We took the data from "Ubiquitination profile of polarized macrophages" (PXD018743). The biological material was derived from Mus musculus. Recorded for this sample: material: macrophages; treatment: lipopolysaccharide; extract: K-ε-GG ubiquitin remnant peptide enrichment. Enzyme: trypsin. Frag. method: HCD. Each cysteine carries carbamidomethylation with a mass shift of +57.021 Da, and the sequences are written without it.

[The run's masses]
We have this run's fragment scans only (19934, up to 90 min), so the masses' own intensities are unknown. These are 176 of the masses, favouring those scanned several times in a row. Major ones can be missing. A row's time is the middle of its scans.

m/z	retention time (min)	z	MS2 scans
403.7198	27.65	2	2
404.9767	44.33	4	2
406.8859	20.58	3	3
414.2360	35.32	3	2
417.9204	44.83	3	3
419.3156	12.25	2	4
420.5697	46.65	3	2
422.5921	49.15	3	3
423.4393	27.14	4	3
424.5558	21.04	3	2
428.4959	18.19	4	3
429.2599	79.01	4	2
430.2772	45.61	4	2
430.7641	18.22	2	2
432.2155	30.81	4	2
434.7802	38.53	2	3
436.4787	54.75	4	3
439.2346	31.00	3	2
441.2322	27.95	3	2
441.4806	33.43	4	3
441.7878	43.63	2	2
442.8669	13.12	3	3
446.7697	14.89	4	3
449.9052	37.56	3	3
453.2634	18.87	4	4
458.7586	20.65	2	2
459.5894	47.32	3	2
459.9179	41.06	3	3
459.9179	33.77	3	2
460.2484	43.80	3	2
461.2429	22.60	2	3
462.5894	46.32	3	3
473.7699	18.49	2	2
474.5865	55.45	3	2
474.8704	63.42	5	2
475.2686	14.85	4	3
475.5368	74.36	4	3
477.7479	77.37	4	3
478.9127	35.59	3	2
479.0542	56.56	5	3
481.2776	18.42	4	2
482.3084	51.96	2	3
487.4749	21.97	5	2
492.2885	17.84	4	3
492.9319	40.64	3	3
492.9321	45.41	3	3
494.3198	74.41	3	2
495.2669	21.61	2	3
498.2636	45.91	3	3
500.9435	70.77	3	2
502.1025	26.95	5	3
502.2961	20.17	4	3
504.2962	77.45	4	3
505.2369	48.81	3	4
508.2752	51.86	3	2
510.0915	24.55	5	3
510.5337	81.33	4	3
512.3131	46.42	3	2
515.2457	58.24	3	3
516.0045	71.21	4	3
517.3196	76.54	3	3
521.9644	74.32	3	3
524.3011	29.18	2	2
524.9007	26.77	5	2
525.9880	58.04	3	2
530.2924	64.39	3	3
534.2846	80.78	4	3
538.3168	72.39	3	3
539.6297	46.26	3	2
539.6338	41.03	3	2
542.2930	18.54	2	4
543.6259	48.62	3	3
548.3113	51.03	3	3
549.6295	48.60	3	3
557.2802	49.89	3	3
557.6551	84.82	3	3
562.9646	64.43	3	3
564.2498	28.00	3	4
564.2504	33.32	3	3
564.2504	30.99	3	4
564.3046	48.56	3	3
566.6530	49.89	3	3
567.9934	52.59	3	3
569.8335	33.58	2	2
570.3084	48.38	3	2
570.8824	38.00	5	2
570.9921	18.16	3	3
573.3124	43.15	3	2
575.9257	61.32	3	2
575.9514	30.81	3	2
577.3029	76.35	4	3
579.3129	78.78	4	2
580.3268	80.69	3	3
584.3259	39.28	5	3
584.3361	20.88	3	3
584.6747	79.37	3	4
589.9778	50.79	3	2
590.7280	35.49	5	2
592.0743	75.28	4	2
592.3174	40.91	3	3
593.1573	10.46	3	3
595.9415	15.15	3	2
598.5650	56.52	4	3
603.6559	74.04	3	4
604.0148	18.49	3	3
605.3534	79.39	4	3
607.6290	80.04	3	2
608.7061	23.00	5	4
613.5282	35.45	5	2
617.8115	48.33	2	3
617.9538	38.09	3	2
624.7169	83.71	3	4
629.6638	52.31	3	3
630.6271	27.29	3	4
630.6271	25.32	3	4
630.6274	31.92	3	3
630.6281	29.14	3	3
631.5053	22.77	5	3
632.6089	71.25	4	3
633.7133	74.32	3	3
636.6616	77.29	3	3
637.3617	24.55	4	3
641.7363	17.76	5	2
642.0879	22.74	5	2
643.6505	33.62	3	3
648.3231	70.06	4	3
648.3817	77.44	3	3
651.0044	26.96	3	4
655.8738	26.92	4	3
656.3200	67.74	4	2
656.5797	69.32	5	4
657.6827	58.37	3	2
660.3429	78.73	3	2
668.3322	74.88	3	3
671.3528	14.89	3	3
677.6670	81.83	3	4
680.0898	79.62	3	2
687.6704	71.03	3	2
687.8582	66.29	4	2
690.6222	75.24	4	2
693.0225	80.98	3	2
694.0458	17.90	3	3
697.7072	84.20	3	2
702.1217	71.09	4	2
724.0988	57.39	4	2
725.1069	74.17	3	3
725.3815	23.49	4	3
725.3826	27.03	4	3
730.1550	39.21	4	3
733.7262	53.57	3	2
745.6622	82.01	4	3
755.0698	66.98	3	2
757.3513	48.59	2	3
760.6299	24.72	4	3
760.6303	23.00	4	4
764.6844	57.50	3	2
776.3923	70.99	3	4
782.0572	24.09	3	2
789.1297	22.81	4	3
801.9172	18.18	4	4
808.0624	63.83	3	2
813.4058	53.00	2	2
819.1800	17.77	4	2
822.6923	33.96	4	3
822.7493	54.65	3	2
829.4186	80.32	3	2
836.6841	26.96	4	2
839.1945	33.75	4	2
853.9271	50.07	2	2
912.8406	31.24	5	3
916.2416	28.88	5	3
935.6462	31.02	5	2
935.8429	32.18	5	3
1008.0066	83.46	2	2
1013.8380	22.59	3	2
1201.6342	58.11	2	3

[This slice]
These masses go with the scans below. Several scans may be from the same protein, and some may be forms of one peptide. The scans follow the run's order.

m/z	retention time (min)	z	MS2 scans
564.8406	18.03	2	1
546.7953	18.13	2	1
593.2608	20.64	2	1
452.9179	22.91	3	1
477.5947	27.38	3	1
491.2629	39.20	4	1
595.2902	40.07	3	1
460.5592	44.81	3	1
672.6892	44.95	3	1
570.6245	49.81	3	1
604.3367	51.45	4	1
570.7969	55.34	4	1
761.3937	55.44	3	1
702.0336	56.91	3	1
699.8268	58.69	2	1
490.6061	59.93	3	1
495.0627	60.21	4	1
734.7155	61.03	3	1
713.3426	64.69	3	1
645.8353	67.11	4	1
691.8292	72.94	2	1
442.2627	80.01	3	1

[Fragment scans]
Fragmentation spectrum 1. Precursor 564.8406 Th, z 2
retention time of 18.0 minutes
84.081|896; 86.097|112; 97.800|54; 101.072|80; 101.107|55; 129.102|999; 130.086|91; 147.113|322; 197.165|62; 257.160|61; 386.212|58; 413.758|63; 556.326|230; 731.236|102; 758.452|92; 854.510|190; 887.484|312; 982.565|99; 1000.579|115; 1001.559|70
Fragment annotation: {"y1-H2O": 129.102, "imm(K-NH3)": 84.081, "y1": 147.113, "y6": 887.484, "precursor-NH3++": 556.326, "b6": 854.510, "y7": 1000.579, "imm(L/I)": 86.097, "b7": 982.565, "y5": 758.452, "y1-NH3": 130.086, "imm(Q)": 101.072, "y2-H2O": 257.160, "a1": 101.107}
Ranking:
1. KIEK[+114.0429]QLQK (moderate, 80%)
2. KLEK[+114.0429]QLQK (very weak, 15%)

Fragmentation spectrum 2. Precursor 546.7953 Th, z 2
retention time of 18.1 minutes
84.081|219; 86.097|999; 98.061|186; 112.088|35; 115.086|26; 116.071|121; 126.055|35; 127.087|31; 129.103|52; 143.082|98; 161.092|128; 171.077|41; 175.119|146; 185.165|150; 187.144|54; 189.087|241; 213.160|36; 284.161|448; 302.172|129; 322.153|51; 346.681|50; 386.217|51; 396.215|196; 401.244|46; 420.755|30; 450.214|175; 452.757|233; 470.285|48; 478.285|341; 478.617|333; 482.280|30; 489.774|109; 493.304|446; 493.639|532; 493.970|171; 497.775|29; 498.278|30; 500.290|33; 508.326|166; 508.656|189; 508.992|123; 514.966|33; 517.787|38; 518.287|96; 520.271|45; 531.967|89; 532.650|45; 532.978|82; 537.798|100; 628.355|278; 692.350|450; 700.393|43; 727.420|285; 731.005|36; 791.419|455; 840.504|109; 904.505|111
Fragment annotation: {"imm(L/I)": 86.097, "y5": 791.419, "y4": 692.350, "b3-H2O": 284.161, "y5-CH4SO": 727.420, "y4-CH4SO": 628.355, "b2": 189.087, "y6++": 452.757, "y5++": 396.215, "y3": 450.214, "int IV-CO": 185.165, "y1": 175.119, "b3": 302.172, "a2": 161.092, "y6": 904.505, "y6-CH4SO": 840.504, "precursor-H2O++": 537.798, "b6++": 386.217, "y2": 322.153, "y4++": 346.681, "b4": 401.244, "b2-H2O": 171.077, "int IV": 213.160, "imm(R-NH3)": 112.088, "y6-CH4SO++": 420.755}
Ranking:
1. STIVK[+114.0429]QM[+15.9949]R (very strong, 99%)

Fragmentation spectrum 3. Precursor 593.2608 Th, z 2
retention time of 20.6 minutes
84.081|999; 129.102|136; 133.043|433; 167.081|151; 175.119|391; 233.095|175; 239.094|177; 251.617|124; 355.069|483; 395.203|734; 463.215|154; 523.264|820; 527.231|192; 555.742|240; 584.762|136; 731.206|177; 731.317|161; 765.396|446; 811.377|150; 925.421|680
Fragment annotation: {"y4": 523.264, "y3": 395.203, "y6": 925.421, "y5": 765.396, "imm(C(cam))": 133.043, "y1": 175.119, "a2": 233.095, "y6++": 463.215}
Ranking:
1. EMCK[+114.0429]QGYR (very strong, 99%)

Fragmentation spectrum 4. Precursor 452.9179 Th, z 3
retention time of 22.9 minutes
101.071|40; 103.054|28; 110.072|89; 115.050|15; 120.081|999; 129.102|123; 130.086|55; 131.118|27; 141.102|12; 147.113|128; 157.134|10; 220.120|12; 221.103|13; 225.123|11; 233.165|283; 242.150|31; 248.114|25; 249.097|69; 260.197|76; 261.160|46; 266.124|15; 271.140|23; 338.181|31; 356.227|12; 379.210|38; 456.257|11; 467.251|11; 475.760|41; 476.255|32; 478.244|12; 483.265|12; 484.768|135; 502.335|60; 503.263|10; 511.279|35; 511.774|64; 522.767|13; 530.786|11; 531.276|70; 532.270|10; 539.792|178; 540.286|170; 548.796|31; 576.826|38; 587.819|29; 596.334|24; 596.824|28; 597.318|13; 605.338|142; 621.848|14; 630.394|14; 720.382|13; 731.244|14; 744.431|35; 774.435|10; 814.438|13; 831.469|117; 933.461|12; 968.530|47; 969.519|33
Fragment annotation: {"imm(F)": 120.081, "a2": 233.165, "y8-H2O++": 539.792, "y8-NH3++": 540.286, "y9++": 605.338, "y7++": 484.768, "y1": 147.113, "y1-H2O": 129.102, "y6": 831.469, "imm(H)": 110.072, "y2": 260.197, "y3": 502.335, "y1-NH3": 130.086, "y7": 968.530, "b2": 261.160, "y7-H2O++": 475.760, "imm(Q)": 101.071, "int LQH": 379.210, "y5": 744.431, "y7-NH3++": 476.255, "y8++": 548.796, "int LQ": 242.150, "y9-H2O++": 596.334, "int QH": 266.124, "y4": 630.394, "y6-NH3": 814.438, "int K[+114.0429]L": 356.227}
Ranking:
1. FLQHSNQK[+114.0429]LK (very strong, 99%)

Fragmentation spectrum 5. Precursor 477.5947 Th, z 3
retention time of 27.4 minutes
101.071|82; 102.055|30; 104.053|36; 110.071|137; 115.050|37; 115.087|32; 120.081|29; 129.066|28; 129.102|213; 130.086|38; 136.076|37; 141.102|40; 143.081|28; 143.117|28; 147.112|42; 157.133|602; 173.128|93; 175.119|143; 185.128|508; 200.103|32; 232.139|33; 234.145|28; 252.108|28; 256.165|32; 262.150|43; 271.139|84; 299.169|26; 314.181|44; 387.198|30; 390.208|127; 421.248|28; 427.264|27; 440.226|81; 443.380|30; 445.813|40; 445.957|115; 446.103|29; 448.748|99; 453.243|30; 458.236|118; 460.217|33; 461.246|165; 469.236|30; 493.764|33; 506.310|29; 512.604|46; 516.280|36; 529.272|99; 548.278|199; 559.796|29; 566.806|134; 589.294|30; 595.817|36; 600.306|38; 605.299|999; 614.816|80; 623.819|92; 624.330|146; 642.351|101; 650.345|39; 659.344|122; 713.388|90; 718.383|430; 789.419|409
Fragment annotation: {"y6": 605.299, "a2": 157.133, "b2": 185.128, "y7": 718.383, "y8": 789.419, "y5": 548.278, "y4": 461.246, "y1": 175.119, "y3": 390.208, "y13++": 659.344, "int AGSK[+114.0429]": 458.236, "b6": 642.351, "y12++": 623.819, "b7": 713.388, "imm(Q)": 101.071, "y12-H2O++": 614.816, "int K[+114.0429]A": 314.181, "y2": 262.150, "y13-H2O++": 650.345, "y9++": 516.280, "int AQ": 200.103, "b3": 256.165, "int AA-CO": 115.087, "int GSK[+114.0429]": 387.198, "y10++": 559.796, "int AG": 129.066, "int AA": 143.081, "int K[+114.0429]AL": 427.264}
Ranking:
1. LAAGSK[+114.0429]ALGSAQSR (very strong, 99%)

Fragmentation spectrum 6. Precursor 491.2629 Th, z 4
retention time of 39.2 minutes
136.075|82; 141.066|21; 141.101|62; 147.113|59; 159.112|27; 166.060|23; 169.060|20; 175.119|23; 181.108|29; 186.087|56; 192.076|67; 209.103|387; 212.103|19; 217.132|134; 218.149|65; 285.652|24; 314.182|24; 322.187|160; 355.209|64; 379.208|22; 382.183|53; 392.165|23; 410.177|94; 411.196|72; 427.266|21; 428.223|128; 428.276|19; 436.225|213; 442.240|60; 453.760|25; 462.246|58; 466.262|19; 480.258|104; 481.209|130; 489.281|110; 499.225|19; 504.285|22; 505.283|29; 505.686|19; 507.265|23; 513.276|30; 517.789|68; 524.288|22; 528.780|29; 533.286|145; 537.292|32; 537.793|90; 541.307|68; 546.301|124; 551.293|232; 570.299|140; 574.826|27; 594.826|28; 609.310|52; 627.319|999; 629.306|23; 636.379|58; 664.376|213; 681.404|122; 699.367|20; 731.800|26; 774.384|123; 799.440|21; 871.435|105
Fragment annotation: {"y7": 627.319, "b2": 209.103, "b6": 551.293, "y9++": 436.225, "b7": 664.376, "b3": 322.187, "b6-H2O": 533.286, "y6": 570.299, "int K[+114.0429]AN": 428.223, "b10++": 546.301, "y8": 774.384, "b9++": 489.281, "y9": 871.435, "b5": 480.258, "int LK[+114.0429]AN": 541.307, "y2": 218.149, "y3": 355.209, "y4": 442.240, "y1": 147.113, "a7": 636.379, "b5-H2O": 462.246, "int AN": 186.087, "y7-H2O": 609.310, "b10-H2O++": 537.292, "y5": 513.276, "a2": 181.108, "b11++": 594.826, "b8++": 453.760, "y6++": 285.652, "int K[+114.0429]A": 314.182, "b4": 379.208, "int ALK[+114.0429]": 427.266, "int NP": 212.103}
Ranking:
1. AHLGTALK[+114.0429]ANPFGGASHAK (very strong, 99%)

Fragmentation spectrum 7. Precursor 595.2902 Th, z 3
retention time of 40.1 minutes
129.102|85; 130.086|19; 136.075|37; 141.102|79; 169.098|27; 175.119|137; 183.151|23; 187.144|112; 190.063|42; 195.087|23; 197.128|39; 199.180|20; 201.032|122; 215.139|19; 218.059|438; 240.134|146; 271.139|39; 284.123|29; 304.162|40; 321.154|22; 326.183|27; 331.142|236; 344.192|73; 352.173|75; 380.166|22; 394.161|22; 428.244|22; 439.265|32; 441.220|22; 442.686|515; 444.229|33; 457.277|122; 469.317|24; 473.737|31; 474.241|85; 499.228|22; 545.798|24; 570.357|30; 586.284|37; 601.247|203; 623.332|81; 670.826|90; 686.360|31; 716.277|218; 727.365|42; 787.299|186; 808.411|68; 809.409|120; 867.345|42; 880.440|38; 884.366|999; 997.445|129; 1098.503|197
Fragment annotation: {"y7": 884.366, "y7++": 442.686, "b2": 218.059, "b3": 331.142, "y5": 716.277, "y4": 601.247, "y9": 1098.503, "y1": 175.119, "y8": 997.445, "int LK[+114.0429]T": 457.277, "int TL-CO": 187.144, "y10++": 670.826, "int PA-CO": 141.102, "int K[+114.0429]T": 344.192, "a2": 190.063, "y11++": 727.365, "y7-NH3": 867.345, "y2": 304.162, "int TL-H2O": 197.128, "b4": 444.229, "int LK[+114.0429]T-H2O": 439.265, "b5": 686.360, "int LLK[+114.0429]T": 570.357, "int PAD": 284.123, "int PA": 169.098, "int K[+114.0429]T-H2O": 326.183, "y8++": 499.228, "y3": 441.220, "y6++": 394.161, "int TL": 215.139}
Ranking:
1. GCLLK[+114.0429]TLPADCHER (very strong, 99%)

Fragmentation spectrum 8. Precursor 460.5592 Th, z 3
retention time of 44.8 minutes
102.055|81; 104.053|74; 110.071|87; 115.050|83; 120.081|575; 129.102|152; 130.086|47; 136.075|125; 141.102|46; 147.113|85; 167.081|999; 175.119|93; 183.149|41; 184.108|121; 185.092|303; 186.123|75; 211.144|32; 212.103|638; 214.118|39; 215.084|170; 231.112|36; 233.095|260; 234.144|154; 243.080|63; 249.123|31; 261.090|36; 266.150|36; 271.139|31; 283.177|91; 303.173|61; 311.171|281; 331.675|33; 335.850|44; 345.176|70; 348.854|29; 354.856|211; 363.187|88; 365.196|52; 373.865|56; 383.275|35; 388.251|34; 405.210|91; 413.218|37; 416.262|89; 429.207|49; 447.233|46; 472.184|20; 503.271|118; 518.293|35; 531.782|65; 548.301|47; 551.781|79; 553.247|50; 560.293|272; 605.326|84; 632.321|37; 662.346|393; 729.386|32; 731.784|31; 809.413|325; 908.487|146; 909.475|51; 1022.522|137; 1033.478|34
Fragment annotation: {"int PN": 212.103, "imm(F)": 120.081, "y5": 662.346, "y6": 809.413, "int PNV": 311.171, "y9++": 560.293, "a2": 233.095, "y2": 234.144, "y1-H2O": 129.102, "y7": 908.487, "y8": 1022.522, "int PN-CO": 184.108, "y6++": 405.210, "y3": 363.187, "y1": 147.113, "y4": 605.326, "a1": 102.055, "y9-NH3++": 551.781, "int NV-CO": 186.123, "imm(M)": 104.053, "y3-H2O": 345.176, "b2-H2O": 243.080, "y9+++": 373.865, "b5-H2O": 553.247, "int GK[+114.0429]E": 429.207, "y1-NH3": 130.086, "int FGK[+114.0429]": 447.233, "int NV": 214.118, "b2": 261.090, "y5++": 331.675, "b4": 472.184}
Ranking:
1. EMPNVFGK[+114.0429]ESK (very strong, 99%)

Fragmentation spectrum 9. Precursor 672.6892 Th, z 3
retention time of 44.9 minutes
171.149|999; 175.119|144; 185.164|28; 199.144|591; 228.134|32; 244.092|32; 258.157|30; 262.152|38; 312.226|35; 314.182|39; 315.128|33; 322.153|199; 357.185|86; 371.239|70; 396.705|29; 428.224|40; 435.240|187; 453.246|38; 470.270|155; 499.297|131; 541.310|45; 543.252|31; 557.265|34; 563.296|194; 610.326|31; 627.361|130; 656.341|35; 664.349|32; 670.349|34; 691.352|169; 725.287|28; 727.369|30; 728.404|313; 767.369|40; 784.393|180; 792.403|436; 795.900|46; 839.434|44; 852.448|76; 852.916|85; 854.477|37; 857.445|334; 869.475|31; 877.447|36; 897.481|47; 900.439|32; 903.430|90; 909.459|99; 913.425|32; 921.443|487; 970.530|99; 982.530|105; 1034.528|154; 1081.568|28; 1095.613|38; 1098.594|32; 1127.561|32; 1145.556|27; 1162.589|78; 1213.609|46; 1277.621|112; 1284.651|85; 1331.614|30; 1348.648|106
Fragment annotation: {"a2": 171.149, "b2": 199.144, "y7": 921.443, "y6": 792.403, "y7-CH4SO": 857.445, "y6-CH4SO": 728.404, "y2": 322.153, "y4": 563.296, "y3": 435.240, "y5": 691.352, "int LNK[+114.0429]": 470.270, "y8": 1034.528, "y1": 175.119, "y4-CH4SO": 499.297, "y5-CH4SO": 627.361, "y10": 1277.621, "y11": 1348.648, "b8": 982.530, "y14++": 909.459, "y8-CH4SO": 970.530, "y7-H2O": 903.430, "int NK[+114.0429]": 357.185, "y13++": 852.916, "y11-CH4SO": 1284.651, "y9": 1162.589, "y3-CH4SO": 371.239, "y12++": 795.900, "y10-CH4SO": 1213.609, "int LNK[+114.0429]A": 541.310, "b14-NH3++": 839.434, "int NK[+114.0429]A": 428.224, "int K[+114.0429]A": 314.182, "b9": 1095.613, "b7": 854.477, "b3": 312.226, "int K[+114.0429]ADQ": 557.265, "int ADQ": 315.128, "int LN": 228.134, "y9-CH4SO": 1098.594, "int DQ": 244.092, "int NK[+114.0429]AD": 543.252, "y11-NH3": 1331.614, "y2-CH4SO": 258.157, "y6++": 396.705, "y9-NH3": 1145.556}
Ranking:
1. VVLNK[+114.0429]ADQIETQQLM[+15.9949]R (very strong, 99%)

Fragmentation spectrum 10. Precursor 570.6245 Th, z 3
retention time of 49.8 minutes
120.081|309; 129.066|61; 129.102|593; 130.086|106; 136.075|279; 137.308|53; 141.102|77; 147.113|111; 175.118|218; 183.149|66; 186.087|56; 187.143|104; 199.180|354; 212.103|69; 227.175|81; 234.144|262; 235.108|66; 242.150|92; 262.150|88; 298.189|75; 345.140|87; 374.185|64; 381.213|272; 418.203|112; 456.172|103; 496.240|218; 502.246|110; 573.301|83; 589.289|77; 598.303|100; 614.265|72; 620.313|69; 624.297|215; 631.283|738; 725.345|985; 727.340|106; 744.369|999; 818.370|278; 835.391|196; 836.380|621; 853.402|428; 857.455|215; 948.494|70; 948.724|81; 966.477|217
Fragment annotation: {"b5": 744.369, "y6": 725.345, "b4": 631.283, "y7-NH3": 836.380, "y1-H2O": 129.102, "y7": 853.402, "int LL-CO": 199.180, "imm(F)": 120.081, "y3": 381.213, "y2": 234.144, "y4": 496.240, "b6": 857.455, "y5": 624.297, "y7-H2O": 835.391, "y7-H2O++": 418.203, "y1": 147.113, "b3": 502.246, "y1-NH3": 130.086, "b5-NH3": 727.340, "int LQ": 242.150, "int TQD": 345.140, "int LL": 227.175, "b4-NH3": 614.265, "int FS": 235.108, "b2": 374.185}
Ranking:
1. K[+114.0429]MQELLQTQDFSK (very strong, 99%)

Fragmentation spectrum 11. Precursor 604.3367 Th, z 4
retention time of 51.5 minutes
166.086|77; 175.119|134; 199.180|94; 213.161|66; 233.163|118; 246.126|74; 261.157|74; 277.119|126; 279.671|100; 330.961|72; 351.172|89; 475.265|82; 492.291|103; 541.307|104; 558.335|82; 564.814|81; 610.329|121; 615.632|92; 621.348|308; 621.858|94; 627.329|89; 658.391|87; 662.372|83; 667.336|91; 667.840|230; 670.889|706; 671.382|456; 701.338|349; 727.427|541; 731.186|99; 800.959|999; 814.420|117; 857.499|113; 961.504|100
Fragment annotation: {"y14++": 800.959, "y12++": 670.889, "y13++": 727.427, "b6": 701.338, "y11++": 621.348, "int IF-CO": 233.163, "b7": 814.420, "y15++": 857.499, "b5": 541.307, "b6++": 351.172, "y12-NH3++": 662.372, "b12+++": 475.265, "y10++": 564.814, "int IF": 261.157, "int IV": 213.161}
Ranking:
1. KIANNCIFIVIHRGTTSQTIK (strong, 90%)

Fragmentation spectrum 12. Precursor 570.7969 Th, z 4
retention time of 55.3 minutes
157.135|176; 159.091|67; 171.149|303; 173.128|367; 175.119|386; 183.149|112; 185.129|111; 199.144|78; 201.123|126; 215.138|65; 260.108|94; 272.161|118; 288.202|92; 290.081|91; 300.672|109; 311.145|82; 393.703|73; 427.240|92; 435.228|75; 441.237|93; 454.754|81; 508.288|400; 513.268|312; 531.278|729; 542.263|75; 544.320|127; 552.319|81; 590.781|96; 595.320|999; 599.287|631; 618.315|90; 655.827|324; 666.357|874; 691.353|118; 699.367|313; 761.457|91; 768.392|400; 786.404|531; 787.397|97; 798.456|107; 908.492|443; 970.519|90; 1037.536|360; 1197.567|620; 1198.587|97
Fragment annotation: {"y5": 595.320, "y6": 666.357, "b5": 531.278, "y9++": 599.287, "y9": 1197.567, "b8": 786.404, "y7": 908.492, "b8-H2O": 768.392, "y4": 508.288, "y1": 175.119, "int SL-CO": 173.128, "y8": 1037.536, "y10++": 655.827, "b7": 699.367, "b5-H2O": 513.268, "int LA-CO": 157.135, "int SL": 201.123, "y11++": 691.353, "int ASL": 272.161, "int LA": 185.129, "b9-H2O++": 441.237, "y2": 288.202, "int CE": 290.081, "b10": 970.519, "y7++": 454.754, "b8++": 393.703}
Ranking:
1. KVESSPASLAICEK[+114.0429]ASGYLR (very strong, 99%)

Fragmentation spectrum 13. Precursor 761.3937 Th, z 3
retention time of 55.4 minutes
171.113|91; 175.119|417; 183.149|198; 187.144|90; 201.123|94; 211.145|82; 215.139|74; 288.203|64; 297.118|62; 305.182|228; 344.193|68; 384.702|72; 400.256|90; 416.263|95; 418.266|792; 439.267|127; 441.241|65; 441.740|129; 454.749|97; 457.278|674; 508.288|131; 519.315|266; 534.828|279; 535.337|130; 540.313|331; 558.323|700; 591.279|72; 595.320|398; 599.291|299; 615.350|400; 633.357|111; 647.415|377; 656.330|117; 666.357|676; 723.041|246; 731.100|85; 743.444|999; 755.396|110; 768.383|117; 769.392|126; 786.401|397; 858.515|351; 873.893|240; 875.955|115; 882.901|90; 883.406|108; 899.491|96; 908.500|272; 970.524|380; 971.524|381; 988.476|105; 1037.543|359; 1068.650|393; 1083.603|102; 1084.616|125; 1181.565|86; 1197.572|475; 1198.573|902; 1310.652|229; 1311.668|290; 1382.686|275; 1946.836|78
Fragment annotation: {"y9 iso1": 1198.573, "y6": 666.357, "y9": 1197.572, "y1": 175.119, "y5": 595.320, "b8": 786.401, "b10 iso1": 971.524, "b10": 970.524, "y8": 1037.543, "y9++": 599.291, "y7": 908.500, "y10": 1310.652, "y4": 508.288, "b9-NH3++": 441.740, "b8-H2O iso1": 769.392, "b11 iso1": 1084.616, "b8-H2O": 768.383, "b18-NH3++": 988.476, "b11": 1083.603, "y7++": 454.749, "b9": 899.491, "b2-NH3": 211.145, "b8-H2O++": 384.702, "b9-H2O++": 441.241, "y2": 288.203}
Ranking:
1. KVESSPASLAICEK[+114.0429]ASGYLR as its M+2 isotope (very strong, 99%)

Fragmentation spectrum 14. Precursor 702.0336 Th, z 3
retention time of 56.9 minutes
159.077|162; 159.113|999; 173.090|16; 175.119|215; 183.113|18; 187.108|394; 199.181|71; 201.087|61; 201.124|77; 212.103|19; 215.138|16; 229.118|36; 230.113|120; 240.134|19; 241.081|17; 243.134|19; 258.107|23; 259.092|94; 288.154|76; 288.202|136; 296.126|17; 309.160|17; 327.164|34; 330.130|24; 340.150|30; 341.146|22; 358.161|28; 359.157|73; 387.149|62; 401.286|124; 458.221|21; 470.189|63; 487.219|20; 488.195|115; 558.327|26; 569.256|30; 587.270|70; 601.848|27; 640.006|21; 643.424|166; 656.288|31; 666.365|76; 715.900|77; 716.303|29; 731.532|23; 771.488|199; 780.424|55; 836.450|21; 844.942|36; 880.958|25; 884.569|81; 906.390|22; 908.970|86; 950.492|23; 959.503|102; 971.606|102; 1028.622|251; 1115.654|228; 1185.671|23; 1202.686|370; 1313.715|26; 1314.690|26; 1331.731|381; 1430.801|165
Fragment annotation: {"a2": 159.113, "b2": 187.108, "y11": 1331.731, "y10": 1202.686, "y8": 1028.622, "y9": 1115.654, "y1": 175.119, "y5": 771.488, "y4": 643.424, "y12": 1430.801, "int TG": 159.077, "y2": 288.202, "y3": 401.286, "int TGA": 230.113, "y7": 971.606, "y17++": 959.503, "int EE": 259.092, "y16++": 908.970, "y6": 884.569, "int VT": 201.124, "y12++": 715.900, "y11++": 666.365, "b3": 288.154, "int TGAE": 359.157, "int GAEE": 387.149, "int AE": 201.087, "y13++": 780.424, "int EV": 229.118, "y14++": 844.942, "b4-H2O": 327.164, "b7-H2O": 656.288, "int EEV-H2O": 340.150, "int EEV": 358.161, "y10++": 601.848, "y11-H2O": 1313.715, "y9++": 558.327, "y11-NH3": 1314.690, "int AEE": 330.130, "y17-H2O++": 950.492, "y10-NH3": 1185.671, "int GAE": 258.107, "int TGA-H2O": 212.103, "int VT-H2O": 183.113, "int EE-H2O": 241.081, "int AE-CO": 173.090}
Ranking:
1. SVTGAEEVESSGSLQK[+114.0429]LIR (very strong, 99%)

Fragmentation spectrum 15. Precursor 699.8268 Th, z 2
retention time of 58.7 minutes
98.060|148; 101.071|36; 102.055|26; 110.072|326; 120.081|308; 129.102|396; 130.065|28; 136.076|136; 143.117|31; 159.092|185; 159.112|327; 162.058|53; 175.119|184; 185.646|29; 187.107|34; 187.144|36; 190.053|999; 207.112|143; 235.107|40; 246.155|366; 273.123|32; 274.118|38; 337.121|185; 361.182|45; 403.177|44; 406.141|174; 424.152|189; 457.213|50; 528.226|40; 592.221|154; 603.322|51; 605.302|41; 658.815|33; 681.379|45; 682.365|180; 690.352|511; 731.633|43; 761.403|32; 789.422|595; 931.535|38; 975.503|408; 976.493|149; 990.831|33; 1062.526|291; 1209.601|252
Fragment annotation: {"b1": 190.053, "y6": 789.422, "y5": 690.352, "y7": 975.503, "y2": 246.155, "int VS-CO": 159.112, "imm(F)": 120.081, "y8": 1062.526, "y9": 1209.601, "b3": 424.152, "b2": 337.121, "imm(W)": 159.092, "y1": 175.119, "b3-H2O": 406.141, "b4-H2O": 592.221, "int FS-CO": 207.112, "a1": 162.058, "y4": 603.322, "y3": 361.182, "y9++": 605.302, "int FS": 235.107, "int SW": 274.118, "int VS": 187.107, "b2-CH4SO": 273.123}
Ranking:
1. [+42.0106]-M[+15.9949]FSWVSK[+114.0429]DAR (very strong, 99%)

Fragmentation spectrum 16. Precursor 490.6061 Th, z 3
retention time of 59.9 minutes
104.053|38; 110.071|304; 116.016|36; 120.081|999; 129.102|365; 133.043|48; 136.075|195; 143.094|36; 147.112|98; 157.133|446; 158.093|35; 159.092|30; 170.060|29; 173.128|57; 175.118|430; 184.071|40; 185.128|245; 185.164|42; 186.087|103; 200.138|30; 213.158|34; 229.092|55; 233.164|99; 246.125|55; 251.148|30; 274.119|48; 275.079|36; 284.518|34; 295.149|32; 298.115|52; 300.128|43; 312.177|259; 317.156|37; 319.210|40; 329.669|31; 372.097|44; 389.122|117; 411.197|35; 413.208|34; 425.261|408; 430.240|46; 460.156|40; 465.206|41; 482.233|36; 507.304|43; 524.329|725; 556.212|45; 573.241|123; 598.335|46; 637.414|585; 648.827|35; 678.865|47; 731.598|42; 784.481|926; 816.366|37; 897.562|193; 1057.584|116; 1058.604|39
Fragment annotation: {"imm(F)": 120.081, "y6": 784.481, "y4": 524.329, "y5": 637.414, "a2": 157.133, "y1": 175.118, "y3": 425.261, "imm(H)": 110.071, "y2": 312.177, "b2": 185.128, "y7": 897.562, "b5": 573.241, "int NNC": 389.122, "int AN": 186.087, "int NN": 229.092, "int CI-CO": 246.125, "imm(C(cam))": 133.043, "int CI": 274.119, "y11++": 678.865, "b5-NH3": 556.212, "int ANN": 300.128, "y4-NH3": 507.304, "int IV-CO": 185.164, "int ANNC": 460.156, "y5++": 319.210, "b7-NH3": 816.366, "int NC": 275.079, "y1-NH3": 158.093, "int IV": 213.158, "y2-NH3": 295.149, "int IH": 251.148}
Ranking:
1. IANNCIFIVIHR (very strong, 99%)

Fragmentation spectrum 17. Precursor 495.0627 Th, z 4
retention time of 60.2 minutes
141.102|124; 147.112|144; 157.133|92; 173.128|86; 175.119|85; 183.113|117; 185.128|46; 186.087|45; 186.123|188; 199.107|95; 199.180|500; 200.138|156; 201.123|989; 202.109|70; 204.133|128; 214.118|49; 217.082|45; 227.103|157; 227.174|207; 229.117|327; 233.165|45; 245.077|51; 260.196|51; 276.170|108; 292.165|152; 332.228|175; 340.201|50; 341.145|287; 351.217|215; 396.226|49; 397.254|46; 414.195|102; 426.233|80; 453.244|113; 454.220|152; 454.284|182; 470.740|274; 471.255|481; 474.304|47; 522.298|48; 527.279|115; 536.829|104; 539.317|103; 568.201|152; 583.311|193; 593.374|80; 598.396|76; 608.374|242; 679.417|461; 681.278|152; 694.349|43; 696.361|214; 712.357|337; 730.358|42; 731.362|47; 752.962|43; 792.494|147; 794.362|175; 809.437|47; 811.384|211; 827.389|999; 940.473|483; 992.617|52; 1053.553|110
Fragment annotation: {"y6": 679.417, "y5": 608.374, "y2-H2O": 186.123, "y3": 332.228, "y7": 792.494, "y1": 147.112, "y2": 204.133, "b2": 276.170, "b10++": 536.829, "b11++": 593.374, "y9": 992.617, "b4": 474.304}
Ranking:
1. FKVVKVANVSLLALYKGK (very strong, 99%)

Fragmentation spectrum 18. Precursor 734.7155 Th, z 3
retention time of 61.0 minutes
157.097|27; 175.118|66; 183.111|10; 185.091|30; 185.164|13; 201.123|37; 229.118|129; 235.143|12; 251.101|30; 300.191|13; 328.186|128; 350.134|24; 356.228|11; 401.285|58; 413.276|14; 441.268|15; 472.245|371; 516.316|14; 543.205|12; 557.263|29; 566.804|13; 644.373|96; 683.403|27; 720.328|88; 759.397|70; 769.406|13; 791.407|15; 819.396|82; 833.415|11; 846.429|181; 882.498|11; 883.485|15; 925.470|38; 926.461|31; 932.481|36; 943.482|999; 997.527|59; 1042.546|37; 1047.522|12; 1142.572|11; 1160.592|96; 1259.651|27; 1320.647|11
Fragment annotation: {"y8": 943.482, "y8++": 472.245, "y7": 846.429, "b2": 229.118, "b3": 328.186, "y5": 644.373, "b9": 1160.592, "y6": 759.397, "y1": 175.118, "b8": 997.527, "y3": 401.285, "y8-H2O": 925.470, "y9": 1042.546, "a2": 201.123, "y8-NH3": 926.461, "int PS": 185.091, "int K[+114.0429]QAD": 557.263, "b5": 683.403, "b10": 1259.651, "int PS-CO": 157.097, "int ADY": 350.134, "b4": 441.268, "y4": 516.316, "a4": 413.276, "a3": 300.191, "int PSDQD": 543.205, "b9-H2O": 1142.572, "y11": 1320.647, "int IK[+114.0429]": 356.228, "b7": 882.498}
Ranking:
1. IDVIK[+114.0429]QADYVPSDQDLLR (very strong, 99%)

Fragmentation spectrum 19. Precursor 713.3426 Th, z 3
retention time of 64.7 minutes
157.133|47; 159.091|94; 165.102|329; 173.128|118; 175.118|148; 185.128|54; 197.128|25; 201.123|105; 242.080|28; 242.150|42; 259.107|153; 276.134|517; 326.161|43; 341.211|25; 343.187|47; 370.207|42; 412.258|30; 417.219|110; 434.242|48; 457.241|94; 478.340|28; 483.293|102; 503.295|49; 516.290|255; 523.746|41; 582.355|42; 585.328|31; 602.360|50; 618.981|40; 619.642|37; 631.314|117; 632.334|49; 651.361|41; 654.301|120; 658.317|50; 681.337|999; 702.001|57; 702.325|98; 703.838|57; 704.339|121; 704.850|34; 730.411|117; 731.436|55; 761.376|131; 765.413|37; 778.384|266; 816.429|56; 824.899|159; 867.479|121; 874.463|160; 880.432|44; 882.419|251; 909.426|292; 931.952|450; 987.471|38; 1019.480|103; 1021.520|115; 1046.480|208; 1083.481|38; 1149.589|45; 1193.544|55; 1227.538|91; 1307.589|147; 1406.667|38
Fragment annotation: {"b2": 276.134, "y15++": 931.952, "y8": 909.426, "y7": 778.384, "y5": 516.290, "y14++": 882.419, "y9": 1046.480, "y13++": 824.899, "b2-NH3": 259.107, "y1": 175.118, "y11": 1307.589, "y11++": 654.301, "y6": 631.314, "y4": 417.219, "int VDK[+114.0429]": 457.241, "y12++": 703.838, "y10": 1193.544, "y9++": 523.746, "y16-NH3++": 987.471, "y12": 1406.667}
Ranking:
1. FQVDK[+114.0429]VNFHMFDVGGQR (very strong, 99%)

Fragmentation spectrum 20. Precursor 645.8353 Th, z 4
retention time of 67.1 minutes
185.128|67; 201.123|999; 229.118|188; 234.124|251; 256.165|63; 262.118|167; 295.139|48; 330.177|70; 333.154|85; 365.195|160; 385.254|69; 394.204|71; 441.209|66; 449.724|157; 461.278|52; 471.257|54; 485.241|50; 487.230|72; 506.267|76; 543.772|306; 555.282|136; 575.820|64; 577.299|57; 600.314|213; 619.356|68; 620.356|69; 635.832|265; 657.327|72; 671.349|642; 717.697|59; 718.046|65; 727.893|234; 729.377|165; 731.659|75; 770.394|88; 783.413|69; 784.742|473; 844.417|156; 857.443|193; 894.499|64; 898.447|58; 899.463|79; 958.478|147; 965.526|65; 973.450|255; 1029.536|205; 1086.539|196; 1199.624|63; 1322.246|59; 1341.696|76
Fragment annotation: {"a2": 201.123, "y12++": 671.349, "y20+++": 784.742, "y9++": 543.772, "y11++": 635.832, "y8": 973.450, "y13++": 727.893, "y10++": 600.314, "y9": 1086.539, "b2": 229.118, "y6": 729.377, "y6++": 365.195, "y7": 844.417, "y16++": 899.463, "y12": 1341.696, "y8++": 487.230, "int K[+114.0429]S": 330.177, "int IA": 185.128, "y10": 1199.624, "int IAA": 256.165, "y4": 461.278}
Ranking:
1. DLPSQK[+114.0429]SQQIAALIEDHMTGKR (very strong, 99%)

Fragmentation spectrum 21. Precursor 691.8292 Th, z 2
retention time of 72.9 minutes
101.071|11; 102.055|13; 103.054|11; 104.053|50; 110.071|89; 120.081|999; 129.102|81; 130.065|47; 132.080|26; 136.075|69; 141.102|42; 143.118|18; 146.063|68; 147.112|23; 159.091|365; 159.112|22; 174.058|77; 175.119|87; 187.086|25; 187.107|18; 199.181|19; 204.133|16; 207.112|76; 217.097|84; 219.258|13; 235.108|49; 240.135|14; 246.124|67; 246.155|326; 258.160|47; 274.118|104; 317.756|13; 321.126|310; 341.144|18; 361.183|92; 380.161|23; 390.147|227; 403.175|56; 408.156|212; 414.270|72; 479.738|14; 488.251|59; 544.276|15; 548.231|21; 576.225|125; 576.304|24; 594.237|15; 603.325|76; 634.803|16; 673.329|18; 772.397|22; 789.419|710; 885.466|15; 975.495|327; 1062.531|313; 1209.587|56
Compared with scan 15, this peptide measures about 16.00 Da lighter. The peaks in common include scan 15's y1, y2, y3, y4, y6, y7, y8 and y9. Moved by the same mass: scan 15's b1 to 174.058, b2 to 321.126, b3 to 408.156.
Fragment annotation: {"imm(F)": 120.081, "y6": 789.419, "imm(W)": 159.091, "y7": 975.495, "y2": 246.155, "y8": 1062.531, "b2": 321.126, "b3-H2O": 390.147, "b3": 408.156, "b4-H2O": 576.225, "int SW": 274.118, "y3": 361.183, "y1": 175.119, "int FS-H2O": 217.097, "b1": 174.058, "int FS-CO": 207.112, "y4": 603.325, "a1": 146.063, "int SW-CO": 246.124, "y7++": 488.251, "y9": 1209.587, "imm(M)": 104.053, "int FS": 235.108, "a3": 380.161, "int VS-CO": 159.112, "y6-NH3": 772.397, "y5-NH3": 673.329, "int VS": 187.107, "b4": 594.237, "y7-NH3++": 479.738}
Ranking:
1. [+42.0106]-MFSWVSK[+114.0429]DAR (very strong, 99%)

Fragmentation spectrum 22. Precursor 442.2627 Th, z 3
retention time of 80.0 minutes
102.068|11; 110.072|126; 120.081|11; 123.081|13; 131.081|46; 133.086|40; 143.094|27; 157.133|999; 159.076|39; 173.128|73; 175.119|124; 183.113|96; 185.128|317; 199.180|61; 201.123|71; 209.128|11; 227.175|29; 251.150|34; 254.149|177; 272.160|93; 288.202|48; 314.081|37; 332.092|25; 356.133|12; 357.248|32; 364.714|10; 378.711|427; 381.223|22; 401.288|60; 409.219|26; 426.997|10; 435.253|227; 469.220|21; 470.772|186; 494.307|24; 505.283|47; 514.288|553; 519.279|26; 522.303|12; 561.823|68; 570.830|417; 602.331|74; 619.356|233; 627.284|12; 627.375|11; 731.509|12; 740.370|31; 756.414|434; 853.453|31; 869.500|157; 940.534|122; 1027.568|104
Fragment annotation: {"b7": 756.414, "b7++": 378.711, "y8++": 470.772, "b3-H2O": 254.149, "imm(H)": 110.072, "y1": 175.119, "y8": 940.534, "b2-H2O": 183.113, "b3": 272.160, "a2": 173.128, "b2": 201.123, "y3": 401.288, "y2": 288.202, "b8": 853.453, "int SALH": 409.219, "a5": 494.307, "int HFSP": 469.220, "b5": 522.303, "imm(F)": 120.081}
Ranking:
1. LSALHFSPALLR (very strong, 99%)

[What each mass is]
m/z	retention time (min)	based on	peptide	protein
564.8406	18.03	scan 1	KIEK[+114.0429]QLQK (I or L uncertain)	Gnas (or a close relative)
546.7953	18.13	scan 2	STIVK[+114.0429]QM[+15.9949]R	Gnas (or a close relative)
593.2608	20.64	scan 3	EMCK[+114.0429]QGYR	Pnpla2
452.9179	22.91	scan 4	FLQHSNQK[+114.0429]LK	Srebf1
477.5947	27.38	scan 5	LAAGSK[+114.0429]ALGSAQSR	Srebf1
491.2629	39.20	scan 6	AHLGTALK[+114.0429]ANPFGGASHAK	Rps23
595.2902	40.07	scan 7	GCLLK[+114.0429]TLPADCHER	Pnpla2
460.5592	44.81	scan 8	EMPNVFGK[+114.0429]ESK	Ehd1
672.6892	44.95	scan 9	VVLNK[+114.0429]ADQIETQQLM[+15.9949]R	Ehd1 (or a close relative)
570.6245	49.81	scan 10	K[+114.0429]MQELLQTQDFSK	Ehd1
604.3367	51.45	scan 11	KIANNCIFIVIHRGTTSQTIK	Pik3cg
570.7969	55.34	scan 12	KVESSPASLAICEK[+114.0429]ASGYLR	Srebf1
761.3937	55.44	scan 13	KVESSPASLAICEK[+114.0429]ASGYLR as its M+2 isotope	Srebf1
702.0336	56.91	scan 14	SVTGAEEVESSGSLQK[+114.0429]LIR	Capn2
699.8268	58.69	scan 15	[+42.0106]-M[+15.9949]FSWVSK[+114.0429]DAR	Ehd1
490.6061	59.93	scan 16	IANNCIFIVIHR	Pik3cg
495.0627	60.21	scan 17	FKVVKVANVSLLALYKGK	Rps23
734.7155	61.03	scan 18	IDVIK[+114.0429]QADYVPSDQDLLR	Gnas
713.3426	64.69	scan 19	FQVDK[+114.0429]VNFHMFDVGGQR	Gnas (or a close relative)
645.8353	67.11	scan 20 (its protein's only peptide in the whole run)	DLPSQK[+114.0429]SQQIAALIEDHMTGKR	Anks1a (rests on one peptide)
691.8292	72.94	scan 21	[+42.0106]-MFSWVSK[+114.0429]DAR	Ehd1
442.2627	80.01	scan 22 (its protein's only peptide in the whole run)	LSALHFSPALLR	Trav23 (rests on one peptide)

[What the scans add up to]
- Scans 1, 2, 18 and 19: 4 peptides of Guanine nucleotide-binding protein G(s) subunit alpha isoforms short (Gnas, P63094). These scans cover residues 25-32, 54-61, 182-199 and 212-228 of its 394 residues. 3 of the peptides could also come from a close relative.
- Scans 3 and 7: 2 peptides of Patatin-like phospholipase domain-containing protein 2 (Pnpla2, Q8BJ56). These scans cover residues 96-109 and 236-243 of its 486 residues.
- Scans 4, 5, 12 and 13: 3 peptides of Sterol regulatory element-binding protein 1 (Srebf1, Q9WTN3). These scans cover residues 302-315, 366-375 and 921-940 of its 1134 residues.
- Scans 6 and 17: 2 peptides of Small ribosomal subunit protein uS12 (Rps23, P62267). These scans cover residues 30-48 and 120-137 of its 143 residues.
- Scans 8, 9, 10, 15 and 21: 4 peptides of EH domain-containing protein 1 (Ehd1, Q9WVK4). These scans cover residues 1-10, 216-231, 317-327 and 358-370 of its 534 residues. 1 of the peptides could also come from a close relative.
- Scans 11 and 16: 2 peptides of Phosphatidylinositol 4,5-bisphosphate 3-kinase catalytic subunit gamma isoform (Pik3cg, Q9JHG7). These scans cover residues 214-234 of its 1102 residues.